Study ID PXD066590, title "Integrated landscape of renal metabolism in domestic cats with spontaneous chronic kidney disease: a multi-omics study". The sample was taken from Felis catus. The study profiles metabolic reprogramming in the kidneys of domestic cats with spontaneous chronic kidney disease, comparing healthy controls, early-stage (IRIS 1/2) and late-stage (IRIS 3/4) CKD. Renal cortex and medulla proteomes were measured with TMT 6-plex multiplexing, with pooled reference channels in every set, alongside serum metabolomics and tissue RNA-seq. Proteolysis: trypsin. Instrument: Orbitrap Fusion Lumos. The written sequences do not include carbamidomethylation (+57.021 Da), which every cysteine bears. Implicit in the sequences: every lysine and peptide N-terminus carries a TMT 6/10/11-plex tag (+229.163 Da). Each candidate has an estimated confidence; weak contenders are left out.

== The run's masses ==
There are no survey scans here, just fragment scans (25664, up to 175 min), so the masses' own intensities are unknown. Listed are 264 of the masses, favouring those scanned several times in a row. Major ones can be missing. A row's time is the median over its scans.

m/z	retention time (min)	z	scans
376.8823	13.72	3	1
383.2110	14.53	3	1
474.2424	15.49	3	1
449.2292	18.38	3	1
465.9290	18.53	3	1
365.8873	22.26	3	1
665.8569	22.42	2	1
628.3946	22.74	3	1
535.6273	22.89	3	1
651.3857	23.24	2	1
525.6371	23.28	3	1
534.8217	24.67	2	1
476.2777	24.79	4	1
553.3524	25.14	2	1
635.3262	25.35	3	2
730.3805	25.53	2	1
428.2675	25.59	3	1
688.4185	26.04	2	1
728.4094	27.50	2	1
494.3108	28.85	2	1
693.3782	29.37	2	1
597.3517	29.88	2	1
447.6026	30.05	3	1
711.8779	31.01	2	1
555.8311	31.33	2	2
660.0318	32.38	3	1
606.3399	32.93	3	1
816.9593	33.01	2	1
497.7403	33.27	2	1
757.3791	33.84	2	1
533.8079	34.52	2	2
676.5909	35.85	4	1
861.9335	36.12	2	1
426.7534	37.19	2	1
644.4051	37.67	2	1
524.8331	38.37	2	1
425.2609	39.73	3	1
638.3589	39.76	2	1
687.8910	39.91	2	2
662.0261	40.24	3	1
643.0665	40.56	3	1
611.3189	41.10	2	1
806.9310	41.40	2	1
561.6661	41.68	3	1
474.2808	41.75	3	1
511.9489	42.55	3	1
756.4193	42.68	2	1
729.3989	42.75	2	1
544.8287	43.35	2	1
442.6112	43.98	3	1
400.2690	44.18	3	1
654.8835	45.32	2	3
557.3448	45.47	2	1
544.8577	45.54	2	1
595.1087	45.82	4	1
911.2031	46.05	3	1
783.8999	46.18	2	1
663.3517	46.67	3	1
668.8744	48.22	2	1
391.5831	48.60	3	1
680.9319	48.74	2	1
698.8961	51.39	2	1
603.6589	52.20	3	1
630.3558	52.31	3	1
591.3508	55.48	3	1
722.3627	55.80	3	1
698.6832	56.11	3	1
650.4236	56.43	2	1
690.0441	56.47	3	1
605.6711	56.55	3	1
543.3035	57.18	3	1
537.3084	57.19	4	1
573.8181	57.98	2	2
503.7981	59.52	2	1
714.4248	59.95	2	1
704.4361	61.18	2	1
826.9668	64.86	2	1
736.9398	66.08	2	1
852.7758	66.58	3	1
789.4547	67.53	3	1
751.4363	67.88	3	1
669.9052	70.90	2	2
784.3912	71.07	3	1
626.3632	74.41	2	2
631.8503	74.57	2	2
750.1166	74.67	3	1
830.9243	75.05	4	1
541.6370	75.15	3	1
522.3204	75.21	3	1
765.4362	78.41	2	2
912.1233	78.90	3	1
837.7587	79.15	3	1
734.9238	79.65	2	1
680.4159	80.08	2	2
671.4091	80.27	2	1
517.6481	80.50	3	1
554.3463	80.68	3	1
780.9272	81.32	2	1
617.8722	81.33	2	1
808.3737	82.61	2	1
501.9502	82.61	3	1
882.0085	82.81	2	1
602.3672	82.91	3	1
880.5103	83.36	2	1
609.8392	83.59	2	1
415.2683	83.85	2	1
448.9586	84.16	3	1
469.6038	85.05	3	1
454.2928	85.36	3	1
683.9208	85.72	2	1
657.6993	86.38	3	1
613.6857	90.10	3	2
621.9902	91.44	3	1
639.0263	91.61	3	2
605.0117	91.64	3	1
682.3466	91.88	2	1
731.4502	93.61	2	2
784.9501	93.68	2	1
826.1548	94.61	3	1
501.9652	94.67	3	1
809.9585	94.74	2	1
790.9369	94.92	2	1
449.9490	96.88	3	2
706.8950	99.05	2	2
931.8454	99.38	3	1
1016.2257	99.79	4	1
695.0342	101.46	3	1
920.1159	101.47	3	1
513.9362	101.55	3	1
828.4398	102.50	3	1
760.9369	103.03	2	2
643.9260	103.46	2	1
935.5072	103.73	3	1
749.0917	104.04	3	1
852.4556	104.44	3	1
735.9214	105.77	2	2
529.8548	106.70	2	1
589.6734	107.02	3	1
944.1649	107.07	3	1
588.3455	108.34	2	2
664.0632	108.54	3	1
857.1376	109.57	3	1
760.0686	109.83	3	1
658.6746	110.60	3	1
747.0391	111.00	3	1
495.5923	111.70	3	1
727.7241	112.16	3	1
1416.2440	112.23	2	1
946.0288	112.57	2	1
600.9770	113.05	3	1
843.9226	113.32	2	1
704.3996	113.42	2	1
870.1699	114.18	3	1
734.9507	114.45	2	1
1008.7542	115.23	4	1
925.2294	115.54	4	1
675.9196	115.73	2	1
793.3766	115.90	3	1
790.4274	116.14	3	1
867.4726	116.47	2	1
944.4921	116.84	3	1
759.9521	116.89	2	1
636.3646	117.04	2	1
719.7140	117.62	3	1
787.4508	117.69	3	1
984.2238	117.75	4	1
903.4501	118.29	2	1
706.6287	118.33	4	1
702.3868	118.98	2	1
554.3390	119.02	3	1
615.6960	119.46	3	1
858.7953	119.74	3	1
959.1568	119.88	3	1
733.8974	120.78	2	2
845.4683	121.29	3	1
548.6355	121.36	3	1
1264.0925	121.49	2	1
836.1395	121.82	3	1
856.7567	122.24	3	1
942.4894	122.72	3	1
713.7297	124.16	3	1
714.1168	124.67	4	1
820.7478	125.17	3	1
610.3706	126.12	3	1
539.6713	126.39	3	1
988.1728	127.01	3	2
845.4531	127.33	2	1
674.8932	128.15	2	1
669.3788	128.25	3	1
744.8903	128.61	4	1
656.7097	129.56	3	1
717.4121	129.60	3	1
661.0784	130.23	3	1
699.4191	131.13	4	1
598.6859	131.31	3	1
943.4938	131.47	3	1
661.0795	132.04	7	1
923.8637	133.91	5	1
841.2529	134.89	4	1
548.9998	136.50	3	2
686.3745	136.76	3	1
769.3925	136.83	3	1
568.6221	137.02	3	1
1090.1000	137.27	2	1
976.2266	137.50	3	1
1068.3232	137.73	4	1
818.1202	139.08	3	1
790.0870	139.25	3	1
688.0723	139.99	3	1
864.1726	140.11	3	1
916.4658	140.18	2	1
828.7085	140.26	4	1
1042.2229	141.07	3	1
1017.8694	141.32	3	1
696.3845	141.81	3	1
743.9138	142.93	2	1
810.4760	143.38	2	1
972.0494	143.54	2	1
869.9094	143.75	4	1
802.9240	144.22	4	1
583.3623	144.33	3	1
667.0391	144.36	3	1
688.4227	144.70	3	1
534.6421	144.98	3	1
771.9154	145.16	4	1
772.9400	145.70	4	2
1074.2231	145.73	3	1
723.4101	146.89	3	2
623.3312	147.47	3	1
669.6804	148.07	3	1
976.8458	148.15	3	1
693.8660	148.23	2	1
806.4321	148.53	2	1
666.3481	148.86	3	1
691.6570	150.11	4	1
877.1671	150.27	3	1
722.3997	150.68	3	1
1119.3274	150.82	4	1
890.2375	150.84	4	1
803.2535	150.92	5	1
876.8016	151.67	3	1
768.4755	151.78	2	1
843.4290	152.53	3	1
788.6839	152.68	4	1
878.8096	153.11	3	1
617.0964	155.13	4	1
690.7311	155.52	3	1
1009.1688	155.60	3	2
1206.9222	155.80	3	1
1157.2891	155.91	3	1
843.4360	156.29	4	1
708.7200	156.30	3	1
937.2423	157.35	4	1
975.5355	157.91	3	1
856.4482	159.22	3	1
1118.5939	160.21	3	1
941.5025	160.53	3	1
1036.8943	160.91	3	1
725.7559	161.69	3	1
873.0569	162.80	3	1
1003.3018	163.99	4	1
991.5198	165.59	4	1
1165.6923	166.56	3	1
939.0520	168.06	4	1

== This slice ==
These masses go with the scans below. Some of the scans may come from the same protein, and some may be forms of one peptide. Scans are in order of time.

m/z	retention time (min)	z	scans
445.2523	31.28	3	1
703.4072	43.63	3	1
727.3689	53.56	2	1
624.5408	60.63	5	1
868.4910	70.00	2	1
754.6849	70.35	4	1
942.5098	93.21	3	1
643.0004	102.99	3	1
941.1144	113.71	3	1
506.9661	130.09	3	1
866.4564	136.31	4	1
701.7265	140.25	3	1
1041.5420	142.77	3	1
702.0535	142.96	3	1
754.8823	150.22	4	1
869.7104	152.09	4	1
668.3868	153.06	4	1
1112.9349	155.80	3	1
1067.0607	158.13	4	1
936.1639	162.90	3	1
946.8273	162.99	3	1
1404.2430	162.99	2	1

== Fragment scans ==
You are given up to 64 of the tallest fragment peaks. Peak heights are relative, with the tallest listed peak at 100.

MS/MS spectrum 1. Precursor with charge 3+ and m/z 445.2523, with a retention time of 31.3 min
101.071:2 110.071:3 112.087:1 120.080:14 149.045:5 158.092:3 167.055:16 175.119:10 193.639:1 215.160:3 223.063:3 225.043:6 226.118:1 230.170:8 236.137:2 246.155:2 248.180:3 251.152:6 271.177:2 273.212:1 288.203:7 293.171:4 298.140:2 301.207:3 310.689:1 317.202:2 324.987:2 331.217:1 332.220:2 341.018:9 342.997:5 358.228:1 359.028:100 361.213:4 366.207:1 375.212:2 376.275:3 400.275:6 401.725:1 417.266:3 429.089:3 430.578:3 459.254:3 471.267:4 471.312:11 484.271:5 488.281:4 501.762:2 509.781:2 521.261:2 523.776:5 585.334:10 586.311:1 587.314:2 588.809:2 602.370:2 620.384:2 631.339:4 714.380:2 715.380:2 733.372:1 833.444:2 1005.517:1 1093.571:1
Best match: RDFTPAELR
Certainty: 0.99
Source protein: Membrane-associated progesterone receptor component 1 (PGRMC1, M3WUA3)
Identified fragments:
101.071 2 ?
110.071 3 ?
112.087 1 immonium R-NH3
120.080 14 immonium F
149.045 5 ?
158.092 3 y1-NH3
167.055 16 ?
175.119 10 y1
193.639 1 b1^2
215.160 3 ?
223.063 3 ?
225.043 6 ?
226.118 1 ?
230.170 8 cleaved tag
236.137 2 ?
246.155 2 ?
248.180 3 ?
251.152 6 b2^2
271.177 2 y2-NH3
273.212 1 ?
288.203 7 y2
293.171 4 y5^2
298.140 2 internal PAE
301.207 3 ?
310.689 1 ?
317.202 2 ?
324.987 2 ?
331.217 1 ?
332.220 2 ?
341.018 9 ?
342.997 5 ?
358.228 1 ?
359.028 100 ?
361.213 4 ?
366.207 1 b4-H2O^2
375.212 2 b4^2
376.275 3 ?
400.275 6 ?
401.725 1 ?
417.266 3 ?
429.089 3 ?
430.578 3 ?
459.254 3 b6^2
471.267 4 ?
471.312 11 ?
484.271 5 b2-NH3
488.281 4 y4
501.762 2 ?
509.781 2 ?
521.261 2 ?
523.776 5 b7^2
585.334 10 y5
586.311 1 ?
587.314 2 ?
588.809 2 ?
602.370 2 ?
620.384 2 ?
631.339 4 b3-NH3
714.380 2 ?
715.380 2 ?
733.372 1 ?
833.444 2 y7
1005.517 1 ?
1093.571 1 ?

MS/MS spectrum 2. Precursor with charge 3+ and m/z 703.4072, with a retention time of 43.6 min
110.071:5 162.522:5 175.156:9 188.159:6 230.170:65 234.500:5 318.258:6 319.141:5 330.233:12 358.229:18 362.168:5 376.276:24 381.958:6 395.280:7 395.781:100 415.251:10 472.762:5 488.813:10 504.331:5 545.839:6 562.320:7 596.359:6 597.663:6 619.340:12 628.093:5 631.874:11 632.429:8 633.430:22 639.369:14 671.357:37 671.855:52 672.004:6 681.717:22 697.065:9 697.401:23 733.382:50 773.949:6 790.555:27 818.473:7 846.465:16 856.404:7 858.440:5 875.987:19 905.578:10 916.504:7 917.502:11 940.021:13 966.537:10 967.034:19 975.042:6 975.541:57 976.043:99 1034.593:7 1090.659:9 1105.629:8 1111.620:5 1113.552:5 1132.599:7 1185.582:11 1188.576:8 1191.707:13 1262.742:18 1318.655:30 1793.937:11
Best match: QGFGNIATNADGKK
Certainty: 0.99
Source protein: Fibrinogen beta chain (FGB, A0ABI7Z0Z5)
Identified fragments:
110.071 5 ?
162.522 5 ?
175.156 9 ?
188.159 6 ?
230.170 65 cleaved tag
234.500 5 ?
318.258 6 ?
319.141 5 internal FGN
330.233 12 a1
358.229 18 b1
362.168 5 ?
376.276 24 y1
381.958 6 ?
395.280 7 ?
395.781 100 y3^2
415.251 10 b2
472.762 5 ?
488.813 10 y5^2
504.331 5 ?
545.839 6 y6^2
562.320 7 b3
596.359 6 y7^2
597.663 6 ?
619.340 12 b4
628.093 5 ?
631.874 11 y8^2
632.429 8 ?
633.430 22 ?
639.369 14 ?
671.357 37 ?
671.855 52 ?
672.004 6 ?
681.717 22 ?
697.065 9 ?
697.401 23 parent-H2O^3
733.382 50 b5
773.949 6 y11^2
790.555 27 y3
818.473 7 a6
846.465 16 b6
856.404 7 ?
858.440 5 ?
875.987 19 y13^2
905.578 10 y4
916.504 7 ?
917.502 11 b7
940.021 13 ?
966.537 10 ?
967.034 19 ?
975.042 6 ?
975.541 57 ?
976.043 99 ?
1034.593 7 ?
1090.659 9 y6
1105.629 8 ?
1111.620 5 ?
1113.552 5 ?
1132.599 7 b9
1185.582 11 ?
1188.576 8 ?
1191.707 13 y7
1262.742 18 y8
1318.655 30 b11
1793.937 11 ?

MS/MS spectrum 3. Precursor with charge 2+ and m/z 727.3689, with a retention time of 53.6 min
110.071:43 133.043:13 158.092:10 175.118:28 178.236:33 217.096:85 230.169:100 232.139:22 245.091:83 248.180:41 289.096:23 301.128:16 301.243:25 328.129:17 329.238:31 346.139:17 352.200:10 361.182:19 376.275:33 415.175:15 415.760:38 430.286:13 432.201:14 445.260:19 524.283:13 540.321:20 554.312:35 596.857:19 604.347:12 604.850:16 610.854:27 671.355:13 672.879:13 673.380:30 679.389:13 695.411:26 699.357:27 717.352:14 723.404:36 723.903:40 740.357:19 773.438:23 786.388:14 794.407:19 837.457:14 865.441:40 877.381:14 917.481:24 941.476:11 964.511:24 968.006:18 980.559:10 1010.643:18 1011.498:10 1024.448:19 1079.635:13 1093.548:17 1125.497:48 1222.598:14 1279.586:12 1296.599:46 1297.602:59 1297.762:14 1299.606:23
Best match: VTFCGAVEEGR
Certainty: 0.99
Source protein: Aldehyde dehydrogenase family 16 member A1 (ALDH16A1, A0ABI7Z9S8)
Identified fragments:
110.071 43 ?
133.043 13 immonium C(cam)
158.092 10 y1-NH3
175.118 28 y1
178.236 33 ?
217.096 85 ?
230.169 100 cleaved tag
232.139 22 y2
245.091 83 ?
248.180 41 ?
289.096 23 internal CGA
301.128 16 ?
301.243 25 a1
328.129 17 ?
329.238 31 b1
346.139 17 ?
352.200 10 ?
361.182 19 y3
376.275 33 ?
415.175 15 ?
415.760 38 ?
430.286 13 b2
432.201 14 ?
445.260 19 ?
524.283 13 ?
540.321 20 ?
554.312 35 ?
596.857 19 ?
604.347 12 ?
604.850 16 ?
610.854 27 ?
671.355 13 ?
672.879 13 ?
673.380 30 ?
679.389 13 ?
695.411 26 ?
699.357 27 ?
717.352 14 y7
723.404 36 ?
723.903 40 ?
740.357 19 ?
773.438 23 ?
786.388 14 ?
794.407 19 b5
837.457 14 ?
865.441 40 b6
877.381 14 y8
917.481 24 ?
941.476 11 ?
964.511 24 b7
968.006 18 ?
980.559 10 ?
1010.643 18 ?
1011.498 10 ?
1024.448 19 y9
1079.635 13 ?
1093.548 17 b8
1125.497 48 y10
1222.598 14 b9
1279.586 12 ?
1296.599 46 ?
1297.602 59 ?
1297.762 14 ?
1299.606 23 ?

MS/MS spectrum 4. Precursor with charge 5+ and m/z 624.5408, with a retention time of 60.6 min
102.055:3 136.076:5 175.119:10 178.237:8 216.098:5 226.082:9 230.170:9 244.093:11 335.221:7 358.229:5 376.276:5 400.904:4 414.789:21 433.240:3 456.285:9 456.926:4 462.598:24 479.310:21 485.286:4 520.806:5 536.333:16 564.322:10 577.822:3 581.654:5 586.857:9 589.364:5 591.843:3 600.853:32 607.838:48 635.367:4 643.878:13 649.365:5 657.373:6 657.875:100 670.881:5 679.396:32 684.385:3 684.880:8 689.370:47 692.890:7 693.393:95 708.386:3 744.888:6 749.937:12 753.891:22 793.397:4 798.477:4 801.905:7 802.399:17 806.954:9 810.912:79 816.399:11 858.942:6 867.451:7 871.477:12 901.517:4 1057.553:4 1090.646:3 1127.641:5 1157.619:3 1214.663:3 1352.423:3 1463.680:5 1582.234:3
Best match: QIKENENAINEYSSELEKHR
Certainty: 0.99
Source protein: Fibrinogen beta chain (FGB, A0ABI7Z0Z5)
Identified fragments:
102.055 3 immonium E
136.076 5 immonium Y
175.119 10 y1
178.237 8 ?
216.098 5 internal EN-CO
226.082 9 internal EN-H2O
230.170 9 cleaved tag
244.093 11 internal EN
335.221 7 y3^2
358.229 5 b1
376.276 5 ?
400.904 4 ?
414.789 21 b3^2
433.240 3 ?
456.285 9 y5^2
456.926 4 ?
462.598 24 ?
479.310 21 b4^2
485.286 4 ?
520.806 5 y6^2
536.333 16 b5^2
564.322 10 y7^2
577.822 3 ?
581.654 5 ?
586.857 9 ?
589.364 5 ?
591.843 3 b6-H2O^2
600.853 32 b6^2
607.838 48 y8^2
635.367 4 ?
643.878 13 ?
649.365 5 b7-NH3^2
657.373 6 ?
657.875 100 b7^2
670.881 5 ?
679.396 32 ?
684.385 3 b8-H2O^2
684.880 8 b8-NH3^2
689.370 47 y9^2
692.890 7 ?
693.393 95 b8^2
708.386 3 ?
744.888 6 y10-H2O^2
749.937 12 b9^2
753.891 22 y10^2
793.397 4 ?
798.477 4 y4
801.905 7 y11-H2O^2
802.399 17 y11-NH3^2
806.954 9 b10^2
810.912 79 y11^2
816.399 11 ?
858.942 6 y12-NH3^2
867.451 7 y12^2
871.477 12 b11^2
901.517 4 ?
1057.553 4 ?
1090.646 3 ?
1127.641 5 y7
1157.619 3 ?
1214.663 3 y8
1352.423 3 ?
1463.680 5 ?
1582.234 3 ?

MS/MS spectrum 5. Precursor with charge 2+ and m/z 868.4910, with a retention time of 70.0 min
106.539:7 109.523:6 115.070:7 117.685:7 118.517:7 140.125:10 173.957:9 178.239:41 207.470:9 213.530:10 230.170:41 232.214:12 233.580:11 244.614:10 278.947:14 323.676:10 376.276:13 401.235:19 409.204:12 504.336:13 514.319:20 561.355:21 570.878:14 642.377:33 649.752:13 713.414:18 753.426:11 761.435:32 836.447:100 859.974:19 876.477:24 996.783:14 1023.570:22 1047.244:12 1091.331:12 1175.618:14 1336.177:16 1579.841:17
Best match: GNLQAYVAEGGAK
Certainty: 0.99
Source protein: Aldehyde dehydrogenase family 16 member A1 (ALDH16A1, A0ABI7Z9S8)
Identified fragments:
106.539 7 ?
109.523 6 ?
115.070 7 ?
117.685 7 ?
118.517 7 ?
140.125 10 ?
173.957 9 ?
178.239 41 ?
207.470 9 ?
213.530 10 ?
230.170 41 cleaved tag
232.214 12 ?
233.580 11 ?
244.614 10 ?
278.947 14 ?
323.676 10 ?
376.276 13 y1
401.235 19 b2
409.204 12 ?
504.336 13 y3
514.319 20 b3
561.355 21 y4
570.878 14 ?
642.377 33 b4
649.752 13 ?
713.414 18 b5
753.426 11 ?
761.435 32 y6
836.447 100 ?
859.974 19 parent-NH3^2
876.477 24 b6
996.783 14 ?
1023.570 22 y8
1047.244 12 ?
1091.331 12 ?
1175.618 14 b9
1336.177 16 ?
1579.841 17 ?

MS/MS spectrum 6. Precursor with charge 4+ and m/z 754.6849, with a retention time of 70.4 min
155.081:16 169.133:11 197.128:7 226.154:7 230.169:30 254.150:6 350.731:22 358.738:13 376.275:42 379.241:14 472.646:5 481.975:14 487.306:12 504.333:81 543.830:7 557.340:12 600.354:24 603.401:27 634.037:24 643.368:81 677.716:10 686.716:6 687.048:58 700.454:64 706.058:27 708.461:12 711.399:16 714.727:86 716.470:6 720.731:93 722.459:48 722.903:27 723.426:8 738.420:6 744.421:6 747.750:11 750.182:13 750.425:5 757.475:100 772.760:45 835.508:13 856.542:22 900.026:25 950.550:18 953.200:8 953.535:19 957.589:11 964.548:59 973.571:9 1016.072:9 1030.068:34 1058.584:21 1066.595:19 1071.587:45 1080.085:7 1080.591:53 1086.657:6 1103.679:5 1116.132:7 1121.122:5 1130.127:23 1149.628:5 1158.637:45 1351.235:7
Best match: KEAGELKPEEEMTVGPVQK
Certainty: 0.99
Source protein: Coatomer subunit beta (COPB1, A0ABI7YM31)
Identified fragments:
155.081 16 internal GP
169.133 11 internal PV-CO
197.128 7 internal PV
226.154 7 ?
230.169 30 cleaved tag
254.150 6 internal VGP
350.731 22 y4^2
358.738 13 b2^2
376.275 42 y1
379.241 14 y5^2
472.646 5 ?
481.975 14 b7^3
487.306 12 y2-NH3
504.333 81 y2
543.830 7 b6^2
557.340 12 b9^3
600.354 24 b10^3
603.401 27 y3
634.037 24 ?
643.368 81 b11^3
677.716 10 ?
686.716 6 ?
687.048 58 b12^3
700.454 64 y4
706.058 27 ?
708.461 12 ?
711.399 16 ?
714.727 86 ?
716.470 6 b2
720.731 93 b13^3
722.459 48 b7^2
722.903 27 ?
723.426 8 ?
738.420 6 ?
744.421 6 ?
747.750 11 ?
750.182 13 parent-H2O^4
750.425 5 parent-NH3^4
757.475 100 y5
772.760 45 b15^3
835.508 13 b9^2
856.542 22 y6
900.026 25 b10^2
950.550 18 ?
953.200 8 ?
953.535 19 ?
957.589 11 y7
964.548 59 b11^2
973.571 9 b5
1016.072 9 ?
1030.068 34 b12^2
1058.584 21 ?
1066.595 19 ?
1071.587 45 ?
1080.085 7 ?
1080.591 53 b13^2
1086.657 6 b6
1103.679 5 ?
1116.132 7 ?
1121.122 5 b14-H2O^2
1130.127 23 b14^2
1149.628 5 b15-H2O^2
1158.637 45 b15^2
1351.235 7 ?

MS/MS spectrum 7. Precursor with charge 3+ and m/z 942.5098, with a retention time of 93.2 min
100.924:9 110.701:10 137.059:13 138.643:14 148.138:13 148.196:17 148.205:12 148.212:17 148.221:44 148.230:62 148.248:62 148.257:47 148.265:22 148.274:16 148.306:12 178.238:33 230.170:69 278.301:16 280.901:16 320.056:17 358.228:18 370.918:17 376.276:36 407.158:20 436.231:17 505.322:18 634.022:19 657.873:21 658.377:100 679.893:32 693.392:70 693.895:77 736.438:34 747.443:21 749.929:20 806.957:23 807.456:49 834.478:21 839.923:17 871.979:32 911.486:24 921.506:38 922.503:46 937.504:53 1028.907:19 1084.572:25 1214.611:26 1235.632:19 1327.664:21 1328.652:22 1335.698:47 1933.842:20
Relative to scan 4, this peptide measures about 293.16 Da lighter. Recurring here: scan 4's b1, b7^2, b8^2, b9^2 and b10^2. Moved by the same mass: scan 4's y4 to 505.322 (y2 here), y7 to 834.478 (y5 here), y8 to 921.506 (y6 here).
Best match: QIKENENAINEYSSELEK
Certainty: 0.99
Source protein: Fibrinogen beta chain (FGB, A0ABI7Z0Z5)
Identified fragments:
100.924 9 ?
110.701 10 ?
137.059 13 ?
138.643 14 ?
148.138 13 ?
148.196 17 ?
148.205 12 ?
148.212 17 ?
148.221 44 ?
148.230 62 ?
148.248 62 ?
148.257 47 ?
148.265 22 ?
148.274 16 ?
148.306 12 ?
178.238 33 ?
230.170 69 cleaved tag
278.301 16 ?
280.901 16 ?
320.056 17 ?
358.228 18 b1
370.918 17 ?
376.276 36 y1
407.158 20 internal NEY
436.231 17 ?
505.322 18 y2
634.022 19 ?
657.873 21 b7^2
658.377 100 ?
679.893 32 ?
693.392 70 b8^2
693.895 77 b8^2 M+1
736.438 34 ?
747.443 21 y4
749.929 20 b9^2
806.957 23 b10^2
807.456 49 ?
834.478 21 y5
839.923 17 ?
871.979 32 ?
911.486 24 ?
921.506 38 y6
922.503 46 ?
937.504 53 ?
1028.907 19 ?
1084.572 25 y7
1214.611 26 ?
1235.632 19 ?
1327.664 21 y9
1328.652 22 ?
1335.698 47 ?
1933.842 20 ?

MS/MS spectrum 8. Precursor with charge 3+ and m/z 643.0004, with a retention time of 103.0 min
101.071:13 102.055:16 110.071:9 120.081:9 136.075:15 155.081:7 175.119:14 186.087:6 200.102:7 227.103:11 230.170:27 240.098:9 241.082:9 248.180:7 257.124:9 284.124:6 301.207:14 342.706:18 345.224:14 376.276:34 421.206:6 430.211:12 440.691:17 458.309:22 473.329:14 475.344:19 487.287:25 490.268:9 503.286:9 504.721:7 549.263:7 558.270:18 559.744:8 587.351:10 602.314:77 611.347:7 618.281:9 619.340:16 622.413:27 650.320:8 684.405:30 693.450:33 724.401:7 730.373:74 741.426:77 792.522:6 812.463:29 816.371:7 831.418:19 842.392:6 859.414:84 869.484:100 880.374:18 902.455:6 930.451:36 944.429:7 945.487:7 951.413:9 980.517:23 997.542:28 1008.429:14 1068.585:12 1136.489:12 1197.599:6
Best match: AWDQEAQGAGPELGLR
Certainty: 0.99
Source protein: Aldehyde dehydrogenase family 16 member A1 (ALDH16A1, A0ABI7Z9S8)
Identified fragments:
101.071 13 immonium Q
102.055 16 immonium E
110.071 9 ?
120.081 9 ?
136.075 15 ?
155.081 7 internal GP
175.119 14 y1
186.087 6 internal QG
200.102 7 internal AQ
227.103 11 internal PE
230.170 27 cleaved tag
240.098 9 ?
241.082 9 ?
248.180 7 ?
257.124 9 internal AQG
284.124 6 internal GPE
301.207 14 b1
342.706 18 y6^2
345.224 14 y3
376.276 34 ?
421.206 6 ?
430.211 12 ?
440.691 17 ?
458.309 22 y4
473.329 14 ?
475.344 19 ?
487.287 25 b2
490.268 9 y10-H2O^2
503.286 9 ?
504.721 7 ?
549.263 7 ?
558.270 18 ?
559.744 8 ?
587.351 10 y5
602.314 77 b3
611.347 7 ?
618.281 9 ?
619.340 16 ?
622.413 27 ?
650.320 8 ?
684.405 30 y6
693.450 33 ?
724.401 7 y7-NH3
730.373 74 b4
741.426 77 y7
792.522 6 ?
812.463 29 y8
816.371 7 ?
831.418 19 a5
842.392 6 b5-NH3
859.414 84 b5
869.484 100 y9
880.374 18 ?
902.455 6 a6
930.451 36 b6
944.429 7 ?
945.487 7 ?
951.413 9 ?
980.517 23 y10-NH3
997.542 28 y10
1008.429 14 ?
1068.585 12 y11
1136.489 12 ?
1197.599 6 ?
Probably mixed in: CLM(+15.99)DDAGQVAFVK [z=3] - y1 376.276, y2 475.344, b2 503.286, y3 622.413, b3 650.320, y4 693.450, y5 792.522, b5 880.374, b6 951.413, b7 1008.429, b8 1136.489

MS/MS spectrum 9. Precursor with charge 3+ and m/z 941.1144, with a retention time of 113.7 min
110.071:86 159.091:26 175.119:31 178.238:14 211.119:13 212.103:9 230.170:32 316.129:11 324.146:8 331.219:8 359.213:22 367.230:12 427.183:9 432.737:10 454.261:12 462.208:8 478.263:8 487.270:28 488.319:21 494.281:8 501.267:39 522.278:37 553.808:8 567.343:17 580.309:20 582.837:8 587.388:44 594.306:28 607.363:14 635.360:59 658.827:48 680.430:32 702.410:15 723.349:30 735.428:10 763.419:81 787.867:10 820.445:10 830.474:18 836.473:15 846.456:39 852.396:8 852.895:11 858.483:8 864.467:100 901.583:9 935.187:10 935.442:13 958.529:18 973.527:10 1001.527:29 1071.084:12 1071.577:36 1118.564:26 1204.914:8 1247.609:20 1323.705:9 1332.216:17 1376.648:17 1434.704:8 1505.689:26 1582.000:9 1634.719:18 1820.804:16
Best match: EYLQTHWEEEECQQDVSLLR
Certainty: 0.99
Source protein: Enolase-phosphatase E1 (OTUD1, A0ABI7Z127)
Identified fragments:
110.071 86 immonium H
159.091 26 immonium W
175.119 31 y1
178.238 14 ?
211.119 13 ?
212.103 9 ?
230.170 32 cleaved tag
316.129 11 internal WE
324.146 8 internal HW
331.219 8 a1
359.213 22 b1
367.230 12 ?
427.183 9 ?
432.737 10 ?
454.261 12 ?
462.208 8 ?
478.263 8 ?
487.270 28 ?
488.319 21 y4
494.281 8 a2
501.267 39 b6^2
522.278 37 b2
553.808 8 ?
567.343 17 ?
580.309 20 ?
582.837 8 ?
587.388 44 y5
594.306 28 b7^2
607.363 14 a3
635.360 59 b3
658.827 48 b8^2
680.430 32 ?
702.410 15 y6
723.349 30 b9^2
735.428 10 a4
763.419 81 b4
787.867 10 b10^2
820.445 10 ?
830.474 18 y7
836.473 15 a5
846.456 39 b5-H2O
852.396 8 b11^2
852.895 11 b11^2 M+1
858.483 8 ?
864.467 100 b5
901.583 9 ?
935.187 10 ?
935.442 13 parent-NH3^3
958.529 18 y8
973.527 10 a6
1001.527 29 b6
1071.084 12 ?
1071.577 36 ?
1118.564 26 y9
1204.914 8 ?
1247.609 20 y10
1323.705 9 ?
1332.216 17 ?
1376.648 17 y11
1434.704 8 ?
1505.689 26 y12
1582.000 9 ?
1634.719 18 y13
1820.804 16 y14

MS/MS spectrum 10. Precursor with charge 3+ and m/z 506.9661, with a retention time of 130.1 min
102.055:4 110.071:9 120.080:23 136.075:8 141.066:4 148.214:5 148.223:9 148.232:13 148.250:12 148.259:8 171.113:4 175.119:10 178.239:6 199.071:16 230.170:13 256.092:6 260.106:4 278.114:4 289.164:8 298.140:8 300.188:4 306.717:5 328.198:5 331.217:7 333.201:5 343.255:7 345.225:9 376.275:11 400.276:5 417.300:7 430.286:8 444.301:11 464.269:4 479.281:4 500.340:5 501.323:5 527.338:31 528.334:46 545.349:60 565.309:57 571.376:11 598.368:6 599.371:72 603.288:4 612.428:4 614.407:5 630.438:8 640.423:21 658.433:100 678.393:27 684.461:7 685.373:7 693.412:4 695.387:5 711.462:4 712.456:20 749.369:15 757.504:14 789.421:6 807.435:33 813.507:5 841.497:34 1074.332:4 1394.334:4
Best match: LGQALELGYGLR
Certainty: 0.99
Source protein: Aldehyde dehydrogenase family 16 member A1 (ALDH16A1, A0ABI7Z9S8)
Identified fragments:
102.055 4 immonium E
110.071 9 ?
120.080 23 ?
136.075 8 immonium Y
141.066 4 ?
148.214 5 ?
148.223 9 ?
148.232 13 ?
148.250 12 ?
148.259 8 ?
171.113 4 ?
175.119 10 y1
178.239 6 ?
199.071 16 ?
230.170 13 cleaved tag
256.092 6 ?
260.106 4 ?
278.114 4 internal GYG
289.164 8 ?
298.140 8 ?
300.188 4 ?
306.717 5 ?
328.198 5 y3-NH3
331.217 7 ?
333.201 5 ?
343.255 7 b1
345.225 9 y3
376.275 11 ?
400.276 5 b2
417.300 7 ?
430.286 8 ?
444.301 11 ?
464.269 4 ?
479.281 4 ?
500.340 5 a3
501.323 5 ?
527.338 31 ?
528.334 46 b3
545.349 60 ?
565.309 57 y5
571.376 11 a4
598.368 6 ?
599.371 72 b4
603.288 4 ?
612.428 4 ?
614.407 5 ?
630.438 8 ?
640.423 21 ?
658.433 100 ?
678.393 27 y6
684.461 7 a5
685.373 7 ?
693.412 4 ?
695.387 5 ?
711.462 4 ?
712.456 20 b5
749.369 15 ?
757.504 14 ?
789.421 6 y7-H2O
807.435 33 y7
813.507 5 a6
841.497 34 b6
1074.332 4 ?
1394.334 4 ?

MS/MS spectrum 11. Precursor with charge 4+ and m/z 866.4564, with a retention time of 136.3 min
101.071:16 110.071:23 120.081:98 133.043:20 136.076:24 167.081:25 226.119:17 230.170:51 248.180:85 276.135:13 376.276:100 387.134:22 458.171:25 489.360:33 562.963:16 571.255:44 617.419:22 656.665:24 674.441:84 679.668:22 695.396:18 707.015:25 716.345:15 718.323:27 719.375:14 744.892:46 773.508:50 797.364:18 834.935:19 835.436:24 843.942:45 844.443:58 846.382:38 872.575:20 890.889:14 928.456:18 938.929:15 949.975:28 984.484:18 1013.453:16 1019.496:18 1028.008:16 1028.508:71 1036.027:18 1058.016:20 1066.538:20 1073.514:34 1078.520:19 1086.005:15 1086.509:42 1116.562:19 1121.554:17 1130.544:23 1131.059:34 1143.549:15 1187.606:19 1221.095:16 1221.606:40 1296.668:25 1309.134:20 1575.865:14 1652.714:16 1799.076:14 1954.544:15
Best match: IQHSITAQDHQPTPDSCIISMVVGQLK at M+1
Certainty: 0.35
Alternative assignments: something else, 0.65
Source protein: NTF2-related export protein (NUTF2, A0ABI7W8F0), if the peptide is right
Identified fragments:
101.071 16 immonium Q
110.071 23 immonium H
120.081 98 ?
133.043 20 immonium C(cam)
136.076 24 ?
167.081 25 ?
226.119 17 ?
230.170 51 cleaved tag
248.180 85 ?
276.135 13 ?
376.276 100 y1
387.134 22 ?
458.171 25 ?
489.360 33 y2
562.963 16 b13^3
571.255 44 ?
617.419 22 y3
656.665 24 ?
674.441 84 y4
679.668 22 ?
695.396 18 ?
707.015 25 ?
716.345 15 ?
718.323 27 ?
719.375 14 ?
744.892 46 b11^2
773.508 50 y5
797.364 18 ?
834.935 19 b13-H2O^2
835.436 24 b13-NH3^2
843.942 45 b13^2
844.443 58 b13^2 M+1
846.382 38 ?
872.575 20 y6
890.889 14 ?
928.456 18 ?
938.929 15 ?
949.975 28 b15^2
984.484 18 b16-H2O^2
1013.453 16 ?
1019.496 18 ?
1028.008 16 ?
1028.508 71 ?
1036.027 18 ?
1058.016 20 ?
1066.538 20 ?
1073.514 34 b17^2
1078.520 19 ?
1086.005 15 ?
1086.509 42 ?
1116.562 19 ?
1121.554 17 ?
1130.544 23 ?
1131.059 34 ?
1143.549 15 ?
1187.606 19 ?
1221.095 16 ?
1221.606 40 b20-NH3^2
1296.668 25 ?
1309.134 20 ?
1575.865 14 ?
1652.714 16 ?
1799.076 14 ?
1954.544 15 ?

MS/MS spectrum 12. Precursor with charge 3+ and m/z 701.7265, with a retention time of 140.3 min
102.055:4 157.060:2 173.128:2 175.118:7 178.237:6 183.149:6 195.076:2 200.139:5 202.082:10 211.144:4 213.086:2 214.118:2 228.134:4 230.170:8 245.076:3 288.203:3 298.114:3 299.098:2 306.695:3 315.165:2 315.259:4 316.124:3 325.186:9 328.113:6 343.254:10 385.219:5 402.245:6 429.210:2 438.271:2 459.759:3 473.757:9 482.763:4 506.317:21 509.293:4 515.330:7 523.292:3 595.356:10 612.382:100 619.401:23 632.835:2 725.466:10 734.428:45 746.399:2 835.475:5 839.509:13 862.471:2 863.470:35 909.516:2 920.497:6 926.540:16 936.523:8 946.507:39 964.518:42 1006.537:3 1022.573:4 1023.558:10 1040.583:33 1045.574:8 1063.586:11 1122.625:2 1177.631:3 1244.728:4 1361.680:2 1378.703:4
Best match: LYIDETVNSNIPINLR
Certainty: 0.99
Source protein: Fibrinogen beta chain (FGB, A0ABI7Z0Z5)
Identified fragments:
102.055 4 immonium E
157.060 2 ?
173.128 2 ?
175.118 7 y1
178.237 6 ?
183.149 6 internal IP-CO
195.076 2 ?
200.139 5 internal NI-CO
202.082 10 internal NS
211.144 4 internal IP
213.086 2 ?
214.118 2 internal VN
228.134 4 internal NI
230.170 8 cleaved tag
245.076 3 internal DE
288.203 3 y2
298.114 3 internal NSN-H2O
299.098 2 ?
306.695 3 y5^2
315.165 2 internal TVN
315.259 4 a1
316.124 3 internal NSN
325.186 9 internal NIP
328.113 6 ?
343.254 10 b1
385.219 5 y3-NH3
402.245 6 y3
429.210 2 internal NSNI
438.271 2 internal NIPI
459.759 3 ?
473.757 9 ?
482.763 4 ?
506.317 21 b2
509.293 4 ?
515.330 7 y4
523.292 3 ?
595.356 10 y5-NH3
612.382 100 y5
619.401 23 b3
632.835 2 ?
725.466 10 y6
734.428 45 b4
746.399 2 ?
835.475 5 a5
839.509 13 y7
862.471 2 ?
863.470 35 b5
909.516 2 y8-NH3
920.497 6 ?
926.540 16 y8
936.523 8 a6
946.507 39 b6-H2O
964.518 42 b6
1006.537 3 ?
1022.573 4 y9-H2O
1023.558 10 y9-NH3
1040.583 33 y9
1045.574 8 b7-H2O
1063.586 11 b7
1122.625 2 y10-NH3
1177.631 3 b8
1244.728 4 ?
1361.680 2 b10-NH3
1378.703 4 b10

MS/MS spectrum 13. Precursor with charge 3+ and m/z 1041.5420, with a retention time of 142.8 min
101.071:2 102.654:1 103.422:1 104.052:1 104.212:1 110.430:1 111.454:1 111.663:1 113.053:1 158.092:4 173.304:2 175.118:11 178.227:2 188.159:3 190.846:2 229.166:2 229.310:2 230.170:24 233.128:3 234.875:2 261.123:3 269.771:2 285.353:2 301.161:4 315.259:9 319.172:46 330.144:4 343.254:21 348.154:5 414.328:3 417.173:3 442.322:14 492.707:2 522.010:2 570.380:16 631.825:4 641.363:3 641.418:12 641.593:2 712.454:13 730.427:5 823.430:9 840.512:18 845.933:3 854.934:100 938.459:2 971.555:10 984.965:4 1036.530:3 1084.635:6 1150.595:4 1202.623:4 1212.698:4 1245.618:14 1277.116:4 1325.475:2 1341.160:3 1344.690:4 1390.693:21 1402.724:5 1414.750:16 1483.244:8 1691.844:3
Best match: none found

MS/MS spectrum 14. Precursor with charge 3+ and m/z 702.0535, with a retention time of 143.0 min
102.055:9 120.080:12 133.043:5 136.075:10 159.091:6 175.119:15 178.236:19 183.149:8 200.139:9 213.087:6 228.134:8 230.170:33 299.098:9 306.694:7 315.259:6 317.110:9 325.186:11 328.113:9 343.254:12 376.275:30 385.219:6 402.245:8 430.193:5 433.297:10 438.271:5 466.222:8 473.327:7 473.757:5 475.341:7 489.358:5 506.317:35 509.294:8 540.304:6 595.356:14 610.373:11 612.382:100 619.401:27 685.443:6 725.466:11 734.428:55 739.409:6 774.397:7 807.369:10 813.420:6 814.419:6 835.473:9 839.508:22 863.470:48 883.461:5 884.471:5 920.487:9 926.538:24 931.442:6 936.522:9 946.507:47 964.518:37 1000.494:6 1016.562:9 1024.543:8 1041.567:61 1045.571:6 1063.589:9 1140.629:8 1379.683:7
Relative to scan 12, the neutral mass is about 0.98 Da heavier. The peaks in common include scan 12's b7, y1, y3, y5, y5^2, y6, y7 and y8. Shifted by that mass: that scan's b10 to 1379.683, y9 to 1041.567.
Best match: LYIDETVN(+0.98)SNIPINLR
Certainty: 0.98
Source protein: Fibrinogen beta chain (FGB, A0ABI7Z0Z5)
Identified fragments:
102.055 9 immonium E
120.080 12 ?
133.043 5 ?
136.075 10 immonium Y
159.091 6 ?
175.119 15 y1
178.236 19 ?
183.149 8 ?
200.139 9 internal NI-CO
213.087 6 ?
228.134 8 internal NI
230.170 33 cleaved tag
299.098 9 internal N(+0.98)SN-H2O
306.694 7 y5^2
315.259 6 a1
317.110 9 internal N(+0.98)SN
325.186 11 internal NIP
328.113 9 ?
343.254 12 b1
376.275 30 ?
385.219 6 y3-NH3
402.245 8 y3
430.193 5 internal N(+0.98)SNI
433.297 10 ?
438.271 5 internal NIPI
466.222 8 ?
473.327 7 ?
473.757 5 ?
475.341 7 ?
489.358 5 ?
506.317 35 b2
509.294 8 ?
540.304 6 ?
595.356 14 y5-NH3
610.373 11 ?
612.382 100 y5
619.401 27 b3
685.443 6 ?
725.466 11 y6
734.428 55 b4
739.409 6 ?
774.397 7 ?
807.369 10 ?
813.420 6 ?
814.419 6 ?
835.473 9 a5
839.508 22 y7
863.470 48 b5
883.461 5 ?
884.471 5 ?
920.487 9 ?
926.538 24 y8
931.442 6 ?
936.522 9 a6
946.507 47 b6-H2O
964.518 37 b6
1000.494 6 ?
1016.562 9 ?
1024.543 8 y9-NH3
1041.567 61 y9
1045.571 6 b7-H2O
1063.589 9 b7
1140.629 8 y10
1379.683 7 b10

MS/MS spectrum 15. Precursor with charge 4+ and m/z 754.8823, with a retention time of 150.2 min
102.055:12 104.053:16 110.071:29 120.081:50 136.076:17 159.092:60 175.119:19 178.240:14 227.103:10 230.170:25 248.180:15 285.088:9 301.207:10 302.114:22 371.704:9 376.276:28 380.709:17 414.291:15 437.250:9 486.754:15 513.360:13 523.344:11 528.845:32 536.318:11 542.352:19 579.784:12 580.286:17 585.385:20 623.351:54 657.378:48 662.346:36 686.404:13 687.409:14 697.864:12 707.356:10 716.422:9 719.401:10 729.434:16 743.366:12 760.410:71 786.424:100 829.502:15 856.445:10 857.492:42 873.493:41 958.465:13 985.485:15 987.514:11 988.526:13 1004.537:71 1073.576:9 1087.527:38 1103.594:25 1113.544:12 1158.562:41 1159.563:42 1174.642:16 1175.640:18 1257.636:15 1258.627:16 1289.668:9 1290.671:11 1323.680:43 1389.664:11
Best match: LVATDGAFSMDGDIAPLQEICHLASR
Certainty: 0.90
Source protein: Aminotransferase class I/classII large domain-containing protein (GCAT, A0ABI8A3Y7)
Identified fragments:
102.055 12 immonium E
104.053 16 immonium M
110.071 29 immonium H
120.081 50 immonium F
136.076 17 ?
159.092 60 ?
175.119 19 y1
178.240 14 ?
227.103 10 ?
230.170 25 cleaved tag
248.180 15 ?
285.088 9 ?
301.207 10 ?
302.114 22 ?
371.704 9 ?
376.276 28 ?
380.709 17 ?
414.291 15 ?
437.250 9 ?
486.754 15 ?
513.360 13 b3
523.344 11 ?
528.845 32 ?
536.318 11 ?
542.352 19 ?
579.784 12 ?
580.286 17 ?
585.385 20 ?
623.351 54 ?
657.378 48 ?
662.346 36 y11^2
686.404 13 ?
687.409 14 ?
697.864 12 y12^2
707.356 10 ?
716.422 9 ?
719.401 10 ?
729.434 16 b5
743.366 12 y6
760.410 71 ?
786.424 100 ?
829.502 15 a7
856.445 10 y7
857.492 42 b7
873.493 41 ?
958.465 13 ?
985.485 15 y8
987.514 11 ?
988.526 13 ?
1004.537 71 ?
1073.576 9 b9-H2O
1087.527 38 ?
1103.594 25 ?
1113.544 12 y9
1158.562 41 ?
1159.563 42 ?
1174.642 16 ?
1175.640 18 ?
1257.636 15 ?
1258.627 16 ?
1289.668 9 ?
1290.671 11 ?
1323.680 43 y11
1389.664 11 ?

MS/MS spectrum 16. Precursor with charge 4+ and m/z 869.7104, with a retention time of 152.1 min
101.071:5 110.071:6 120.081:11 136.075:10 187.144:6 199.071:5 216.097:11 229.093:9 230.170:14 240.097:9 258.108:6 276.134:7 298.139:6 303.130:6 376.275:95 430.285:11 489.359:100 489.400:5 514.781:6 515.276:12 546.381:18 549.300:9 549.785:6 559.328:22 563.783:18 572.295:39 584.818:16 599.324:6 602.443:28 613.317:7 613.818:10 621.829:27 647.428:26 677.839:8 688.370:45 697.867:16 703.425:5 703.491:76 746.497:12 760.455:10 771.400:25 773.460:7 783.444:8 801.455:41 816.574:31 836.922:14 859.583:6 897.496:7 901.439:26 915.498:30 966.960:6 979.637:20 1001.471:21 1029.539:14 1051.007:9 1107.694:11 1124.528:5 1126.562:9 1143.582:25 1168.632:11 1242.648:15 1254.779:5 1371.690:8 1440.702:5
Best match: SIEELNNNVESVSQSSSSTFQYITLLK
Certainty: 0.99
Source protein: Fibrinogen beta chain (FGB, A0ABI7Z0Z5)
Identified fragments:
101.071 5 immonium Q
110.071 6 ?
120.081 11 immonium F
136.075 10 immonium Y
187.144 6 ?
199.071 5 ?
216.097 11 internal SQ
229.093 9 internal NN
230.170 14 cleaved tag
240.097 9 ?
258.108 6 ?
276.134 7 internal FQ
298.139 6 ?
303.130 6 internal SQS
376.275 95 y1
430.285 11 b2
489.359 100 y2
489.400 5 ?
514.781 6 ?
515.276 12 ?
546.381 18 ?
549.300 9 ?
549.785 6 ?
559.328 22 b3
563.783 18 ?
572.295 39 ?
584.818 16 ?
599.324 6 ?
602.443 28 y3
613.317 7 ?
613.818 10 ?
621.829 27 ?
647.428 26 ?
677.839 8 ?
688.370 45 b4
697.867 16 ?
703.425 5 ?
703.491 76 y4
746.497 12 ?
760.455 10 ?
771.400 25 ?
773.460 7 a5
783.444 8 b5-H2O
801.455 41 b5
816.574 31 y5
836.922 14 ?
859.583 6 ?
897.496 7 ?
901.439 26 ?
915.498 30 b6
966.960 6 ?
979.637 20 y6
1001.471 21 ?
1029.539 14 b7
1051.007 9 ?
1107.694 11 y7
1124.528 5 ?
1126.562 9 b8-NH3
1143.582 25 b8
1168.632 11 ?
1242.648 15 b9
1254.779 5 ?
1371.690 8 b10
1440.702 5 b11-H2O
Probably mixed in: QFAAIHAEAPEFMEMSVEQEILVTGIK [z=4] - y3 546.381, y4 647.428, y5 746.497, b5 760.455, y6 859.583, b9 1168.632

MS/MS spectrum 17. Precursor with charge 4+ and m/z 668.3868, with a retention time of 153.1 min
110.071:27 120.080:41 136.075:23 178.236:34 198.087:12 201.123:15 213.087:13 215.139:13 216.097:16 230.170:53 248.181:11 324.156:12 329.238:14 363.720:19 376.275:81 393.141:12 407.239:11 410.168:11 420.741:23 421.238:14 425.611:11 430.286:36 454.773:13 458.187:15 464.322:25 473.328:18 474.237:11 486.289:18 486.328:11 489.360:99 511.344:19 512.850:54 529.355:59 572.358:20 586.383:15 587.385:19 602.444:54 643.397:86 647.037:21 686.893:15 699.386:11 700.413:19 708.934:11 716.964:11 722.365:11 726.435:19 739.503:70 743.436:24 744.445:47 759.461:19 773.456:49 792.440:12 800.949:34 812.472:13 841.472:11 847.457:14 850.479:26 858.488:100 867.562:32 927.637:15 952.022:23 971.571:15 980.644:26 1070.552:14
Best match: VTVNTNIVDLNDYLQHILK
Certainty: 0.99
Source protein: Coatomer subunit beta (COPB1, A0ABI7YM31)
Identified fragments:
110.071 27 immonium H
120.080 41 ?
136.075 23 immonium Y
178.236 34 ?
198.087 12 internal NT-H2O
201.123 15 internal TV
213.087 13 ?
215.139 13 ?
216.097 16 internal NT
230.170 53 cleaved tag
248.181 11 ?
324.156 12 ?
329.238 14 b1
363.720 19 ?
376.275 81 y1
393.141 12 internal NDY
407.239 11 ?
410.168 11 ?
420.741 23 ?
421.238 14 ?
425.611 11 ?
430.286 36 b2
454.773 13 ?
458.187 15 internal DLND
464.322 25 ?
473.328 18 ?
474.237 11 ?
486.289 18 ?
486.328 11 ?
489.360 99 y2
511.344 19 b3-H2O
512.850 54 ?
529.355 59 b3
572.358 20 y7^2
586.383 15 ?
587.385 19 ?
602.444 54 y3
643.397 86 b4
647.037 21 ?
686.893 15 y9^2
699.386 11 ?
700.413 19 ?
708.934 11 ?
716.964 11 ?
722.365 11 ?
726.435 19 b5-H2O
739.503 70 y4
743.436 24 y10^2
744.445 47 b5
759.461 19 ?
773.456 49 ?
792.440 12 y11-NH3^2
800.949 34 y11^2
812.472 13 ?
841.472 11 ?
847.457 14 ?
850.479 26 y12^2
858.488 100 b6
867.562 32 y5
927.637 15 ?
952.022 23 ?
971.571 15 b7
980.644 26 y6
1070.552 14 ?

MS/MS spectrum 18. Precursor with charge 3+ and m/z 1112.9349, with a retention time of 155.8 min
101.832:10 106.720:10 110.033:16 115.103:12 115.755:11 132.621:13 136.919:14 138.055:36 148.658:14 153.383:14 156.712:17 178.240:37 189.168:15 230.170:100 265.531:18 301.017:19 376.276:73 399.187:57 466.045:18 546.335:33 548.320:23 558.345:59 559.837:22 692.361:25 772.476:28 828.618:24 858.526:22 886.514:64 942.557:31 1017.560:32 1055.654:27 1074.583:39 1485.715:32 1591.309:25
Best match: ISQLTNMGPTELLIEMEDWKGDK at M+1
Certainty: 0.90
Source protein: Fibrinogen beta chain (FGB, A0ABI7Z0Z5)
Identified fragments:
101.832 10 ?
106.720 10 ?
110.033 16 ?
115.103 12 ?
115.755 11 ?
132.621 13 ?
136.919 14 ?
138.055 36 ?
148.658 14 ?
153.383 14 ?
156.712 17 ?
178.240 37 ?
189.168 15 ?
230.170 100 cleaved tag
265.531 18 ?
301.017 19 ?
376.276 73 y1
399.187 57 ?
466.045 18 ?
546.335 33 y5^2
548.320 23 y3
558.345 59 b3
559.837 22 ?
692.361 25 ?
772.476 28 b5
828.618 24 ?
858.526 22 a6
886.514 64 b6
942.557 31 ?
1017.560 32 b7
1055.654 27 ?
1074.583 39 b8
1485.715 32 ?
1591.309 25 ?

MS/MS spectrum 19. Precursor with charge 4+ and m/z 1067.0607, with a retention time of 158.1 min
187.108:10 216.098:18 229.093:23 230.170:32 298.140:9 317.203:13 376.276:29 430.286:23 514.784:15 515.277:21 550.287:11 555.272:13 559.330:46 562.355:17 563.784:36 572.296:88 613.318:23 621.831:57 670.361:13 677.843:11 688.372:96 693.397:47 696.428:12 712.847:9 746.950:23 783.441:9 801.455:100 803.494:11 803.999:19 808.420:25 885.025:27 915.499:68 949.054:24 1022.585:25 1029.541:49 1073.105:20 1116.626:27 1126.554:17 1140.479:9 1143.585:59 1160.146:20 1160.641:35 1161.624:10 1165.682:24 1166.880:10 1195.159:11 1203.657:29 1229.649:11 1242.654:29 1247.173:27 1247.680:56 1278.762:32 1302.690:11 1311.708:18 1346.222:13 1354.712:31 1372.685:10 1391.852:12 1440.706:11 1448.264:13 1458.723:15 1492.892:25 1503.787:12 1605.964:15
Compared with scan 16, this peptide measures about 789.40 Da heavier. Shared peaks include that scan's b3, b4, b5, b6, b7, b8, b9 and y1. Moved by the same mass: scan 16's y2 to 1278.762 (y6 here), y3 to 1391.852 (y7 here), y4 to 1492.892 (y8 here), y5 to 1605.964 (y9 here).
Best match: SIEELNNNVESVSQSSSSTFQYITLLKDMWK
Certainty: 0.99
Source protein: Fibrinogen beta chain (FGB, A0ABI7Z0Z5)
Identified fragments:
187.108 10 internal SV
216.098 18 internal SQ
229.093 23 internal NN
230.170 32 cleaved tag
298.140 9 ?
317.203 13 b1
376.276 29 y1
430.286 23 b2
514.784 15 ?
515.277 21 ?
550.287 11 ?
555.272 13 ?
559.330 46 b3
562.355 17 y2
563.784 36 ?
572.296 88 ?
613.318 23 ?
621.831 57 ?
670.361 13 b4-H2O
677.843 11 ?
688.372 96 b4
693.397 47 y3
696.428 12 y7^2
712.847 9 ?
746.950 23 y8^2
783.441 9 b5-H2O
801.455 100 b5
803.494 11 y9^2
803.999 19 y9^2 M+1
808.420 25 y4
885.025 27 y10^2
915.499 68 b6
949.054 24 y11^2
1022.585 25 y12^2
1029.541 49 b7
1073.105 20 y13^2
1116.626 27 y14^2
1126.554 17 b8-NH3
1140.479 9 ?
1143.585 59 b8
1160.146 20 y15^2
1160.641 35 y15^2 M+1
1161.624 10 ?
1165.682 24 y5
1166.880 10 ?
1195.159 11 y16-NH3^2
1203.657 29 y16^2
1229.649 11 ?
1242.654 29 b9
1247.173 27 y17^2
1247.680 56 y17^2 M+1
1278.762 32 y6
1302.690 11 y18-NH3^2
1311.708 18 ?
1346.222 13 y19-NH3^2
1354.712 31 y19^2
1372.685 10 ?
1391.852 12 y7
1440.706 11 b11-H2O
1448.264 13 ?
1458.723 15 b11
1492.892 25 y8
1503.787 12 y22-NH3^2
1605.964 15 y9

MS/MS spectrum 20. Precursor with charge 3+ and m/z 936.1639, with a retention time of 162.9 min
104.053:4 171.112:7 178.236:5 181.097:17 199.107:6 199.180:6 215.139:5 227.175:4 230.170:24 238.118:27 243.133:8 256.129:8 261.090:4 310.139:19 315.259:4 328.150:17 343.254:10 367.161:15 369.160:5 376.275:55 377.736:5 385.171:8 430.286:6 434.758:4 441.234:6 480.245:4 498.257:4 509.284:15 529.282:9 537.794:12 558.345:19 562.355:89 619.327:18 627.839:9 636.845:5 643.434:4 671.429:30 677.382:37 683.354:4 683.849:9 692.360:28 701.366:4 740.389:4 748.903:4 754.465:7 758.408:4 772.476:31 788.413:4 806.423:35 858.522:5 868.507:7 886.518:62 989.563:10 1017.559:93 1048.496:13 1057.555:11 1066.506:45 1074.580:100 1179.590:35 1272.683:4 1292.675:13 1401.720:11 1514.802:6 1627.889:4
Best match: ISQLTNMGPTELLIEMEDWK
Certainty: 0.99
Source protein: Fibrinogen beta chain (FGB, A0ABI7Z0Z5)
Identified fragments:
104.053 4 immonium M
171.112 7 internal PT-CO
178.236 5 ?
181.097 17 internal PT-H2O
199.107 6 internal PT
199.180 6 internal LL-CO
215.139 5 internal LT
227.175 4 internal LL
230.170 24 cleaved tag
238.118 27 internal GPT-H2O
243.133 8 internal EL
256.129 8 internal GPT
261.090 4 internal EM
310.139 19 internal PTE-H2O
315.259 4 a1
328.150 17 internal PTE
343.254 10 b1
367.161 15 ?
369.160 5 ?
376.275 55 y1
377.736 5 ?
385.171 8 internal GPTE
430.286 6 b2
434.758 4 ?
441.234 6 internal PTEL
480.245 4 ?
498.257 4 ?
509.284 15 ?
529.282 9 ?
537.794 12 ?
558.345 19 b3
562.355 89 y2
619.327 18 ?
627.839 9 ?
636.845 5 ?
643.434 4 a4
671.429 30 b4
677.382 37 y3
683.354 4 ?
683.849 9 ?
692.360 28 ?
701.366 4 ?
740.389 4 ?
748.903 4 ?
754.465 7 b5-H2O
758.408 4 ?
772.476 31 b5
788.413 4 y4-H2O
806.423 35 y4
858.522 5 a6
868.507 7 b6-H2O
886.518 62 b6
989.563 10 a7
1017.559 93 b7
1048.496 13 y6-H2O
1057.555 11 b8-NH3
1066.506 45 y6
1074.580 100 b8
1179.590 35 y7
1272.683 4 b10
1292.675 13 y8
1401.720 11 b11
1514.802 6 b12
1627.889 4 b13

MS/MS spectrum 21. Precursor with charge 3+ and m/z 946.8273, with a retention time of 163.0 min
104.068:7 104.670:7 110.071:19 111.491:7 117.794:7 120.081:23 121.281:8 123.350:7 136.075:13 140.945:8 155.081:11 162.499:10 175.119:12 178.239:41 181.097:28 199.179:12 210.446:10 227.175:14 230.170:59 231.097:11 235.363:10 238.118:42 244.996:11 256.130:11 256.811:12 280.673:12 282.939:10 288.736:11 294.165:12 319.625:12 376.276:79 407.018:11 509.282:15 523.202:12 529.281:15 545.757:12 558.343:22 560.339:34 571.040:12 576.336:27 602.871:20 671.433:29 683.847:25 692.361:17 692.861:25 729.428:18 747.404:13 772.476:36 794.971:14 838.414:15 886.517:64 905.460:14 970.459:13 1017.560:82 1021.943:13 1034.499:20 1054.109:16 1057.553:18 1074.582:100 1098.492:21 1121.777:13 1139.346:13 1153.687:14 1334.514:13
Compared with scan 20, the neutral mass is about 31.99 Da heavier. Recurring here: that scan's b3, b4, b5, b6, b7, b8 and y1. Shifted by that mass: that scan's y6 to 1098.492.
Best match: ISQLTNMGPTELLIEM(+15.99)EDW(+15.99)K
Certainty: 0.90
Source protein: Fibrinogen beta chain (FGB, A0ABI7Z0Z5)
Identified fragments:
104.068 7 ?
104.670 7 ?
110.071 19 ?
111.491 7 ?
117.794 7 ?
120.081 23 ?
121.281 8 ?
123.350 7 ?
136.075 13 ?
140.945 8 ?
155.081 11 ?
162.499 10 ?
175.119 12 ?
178.239 41 ?
181.097 28 ?
199.179 12 ?
210.446 10 ?
227.175 14 ?
230.170 59 cleaved tag
231.097 11 ?
235.363 10 ?
238.118 42 internal GPT-H2O
244.996 11 ?
256.130 11 internal GPT
256.811 12 ?
280.673 12 ?
282.939 10 ?
288.736 11 ?
294.165 12 ?
319.625 12 ?
376.276 79 y1
407.018 11 ?
509.282 15 ?
523.202 12 ?
529.281 15 ?
545.757 12 ?
558.343 22 b3
560.339 34 y2-H2O
571.040 12 ?
576.336 27 ?
602.871 20 ?
671.433 29 b4
683.847 25 ?
692.361 17 ?
692.861 25 ?
729.428 18 ?
747.404 13 ?
772.476 36 b5
794.971 14 ?
838.414 15 ?
886.517 64 b6
905.460 14 y5-CH4SO
970.459 13 ?
1017.560 82 b7
1021.943 13 ?
1034.499 20 y6-CH4SO
1054.109 16 ?
1057.553 18 b8-NH3
1074.582 100 b8
1098.492 21 y6
1121.777 13 ?
1139.346 13 ?
1153.687 14 ?
1334.514 13 ?

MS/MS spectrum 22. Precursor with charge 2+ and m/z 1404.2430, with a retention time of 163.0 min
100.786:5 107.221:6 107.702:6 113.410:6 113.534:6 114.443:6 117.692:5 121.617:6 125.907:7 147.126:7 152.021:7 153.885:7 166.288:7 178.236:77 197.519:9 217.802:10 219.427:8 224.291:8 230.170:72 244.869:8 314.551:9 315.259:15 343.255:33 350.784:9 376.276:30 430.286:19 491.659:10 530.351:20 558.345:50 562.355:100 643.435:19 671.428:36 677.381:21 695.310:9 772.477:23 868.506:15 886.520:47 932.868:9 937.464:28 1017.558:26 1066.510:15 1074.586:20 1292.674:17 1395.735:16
Best match: ISQLTNMGPTELLIEMEDWK at M+1
Certainty: 0.99
Source protein: Fibrinogen beta chain (FGB, A0ABI7Z0Z5)
Identified fragments:
100.786 5 ?
107.221 6 ?
107.702 6 ?
113.410 6 ?
113.534 6 ?
114.443 6 ?
117.692 5 ?
121.617 6 ?
125.907 7 ?
147.126 7 ?
152.021 7 ?
153.885 7 ?
166.288 7 ?
178.236 77 ?
197.519 9 ?
217.802 10 ?
219.427 8 ?
224.291 8 ?
230.170 72 cleaved tag
244.869 8 ?
314.551 9 ?
315.259 15 a1
343.255 33 b1
350.784 9 ?
376.276 30 y1
430.286 19 b2
491.659 10 ?
530.351 20 a3
558.345 50 b3
562.355 100 y2
643.435 19 a4
671.428 36 b4
677.381 21 y3
695.310 9 ?
772.477 23 b5
868.506 15 b6-H2O
886.520 47 b6
932.868 9 ?
937.464 28 y5
1017.558 26 b7
1066.510 15 y6
1074.586 20 b8
1292.674 17 y8
1395.735 16 ?

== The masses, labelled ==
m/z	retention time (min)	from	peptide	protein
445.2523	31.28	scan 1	RDFTPAELR	PGRMC1
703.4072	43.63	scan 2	QGFGNIATNADGKK	FGB
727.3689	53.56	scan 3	VTFCGAVEEGR	ALDH16A1
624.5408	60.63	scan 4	QIKENENAINEYSSELEKHR	FGB
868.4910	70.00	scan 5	GNLQAYVAEGGAK	ALDH16A1
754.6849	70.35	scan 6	KEAGELKPEEEMTVGPVQK	COPB1
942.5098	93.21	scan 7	QIKENENAINEYSSELEK	FGB
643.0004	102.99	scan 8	AWDQEAQGAGPELGLR	ALDH16A1
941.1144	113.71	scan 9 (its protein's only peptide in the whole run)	EYLQTHWEEEECQQDVSLLR	OTUD1 (rests on one peptide)
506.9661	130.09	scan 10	LGQALELGYGLR	ALDH16A1
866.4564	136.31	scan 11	IQHSITAQDHQPTPDSCIISMVVGQLK at M+1 (only a guess)	NUTF2, if the peptide is right
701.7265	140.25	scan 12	LYIDETVNSNIPINLR	FGB
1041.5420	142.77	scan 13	unassigned	-
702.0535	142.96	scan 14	LYIDETVN(+0.98)SNIPINLR	FGB
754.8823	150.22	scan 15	LVATDGAFSMDGDIAPLQEICHLASR	GCAT
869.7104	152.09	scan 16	SIEELNNNVESVSQSSSSTFQYITLLK	FGB
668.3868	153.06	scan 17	VTVNTNIVDLNDYLQHILK	COPB1
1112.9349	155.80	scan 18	ISQLTNMGPTELLIEMEDWKGDK at M+1	FGB
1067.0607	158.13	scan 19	SIEELNNNVESVSQSSSSTFQYITLLKDMWK	FGB
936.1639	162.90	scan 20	ISQLTNMGPTELLIEMEDWK	FGB
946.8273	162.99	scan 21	ISQLTNMGPTELLIEM(+15.99)EDW(+15.99)K	FGB
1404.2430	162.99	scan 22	ISQLTNMGPTELLIEMEDWK at M+1	FGB

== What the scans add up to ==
- Scans 2, 4, 7, 12, 14, 16, 18, 19, 20, 21 and 22: 8 peptides of Fibrinogen beta chain (FGB, A0ABI7Z0Z5). These scans cover residues 166-196, 201-236, 341-354 and 369-391 of its 531 residues.
- Scans 3, 5, 8 and 10: 4 peptides of Aldehyde dehydrogenase family 16 member A1 (ALDH16A1, A0ABI7Z9S8). These scans cover residues 246-256, 435-446, 552-564 and 774-789 of its 802 residues.
- Scans 6 and 17: 2 peptides of Coatomer subunit beta (COPB1, A0ABI7YM31). These scans cover residues 495-513 and 853-871 of its 953 residues.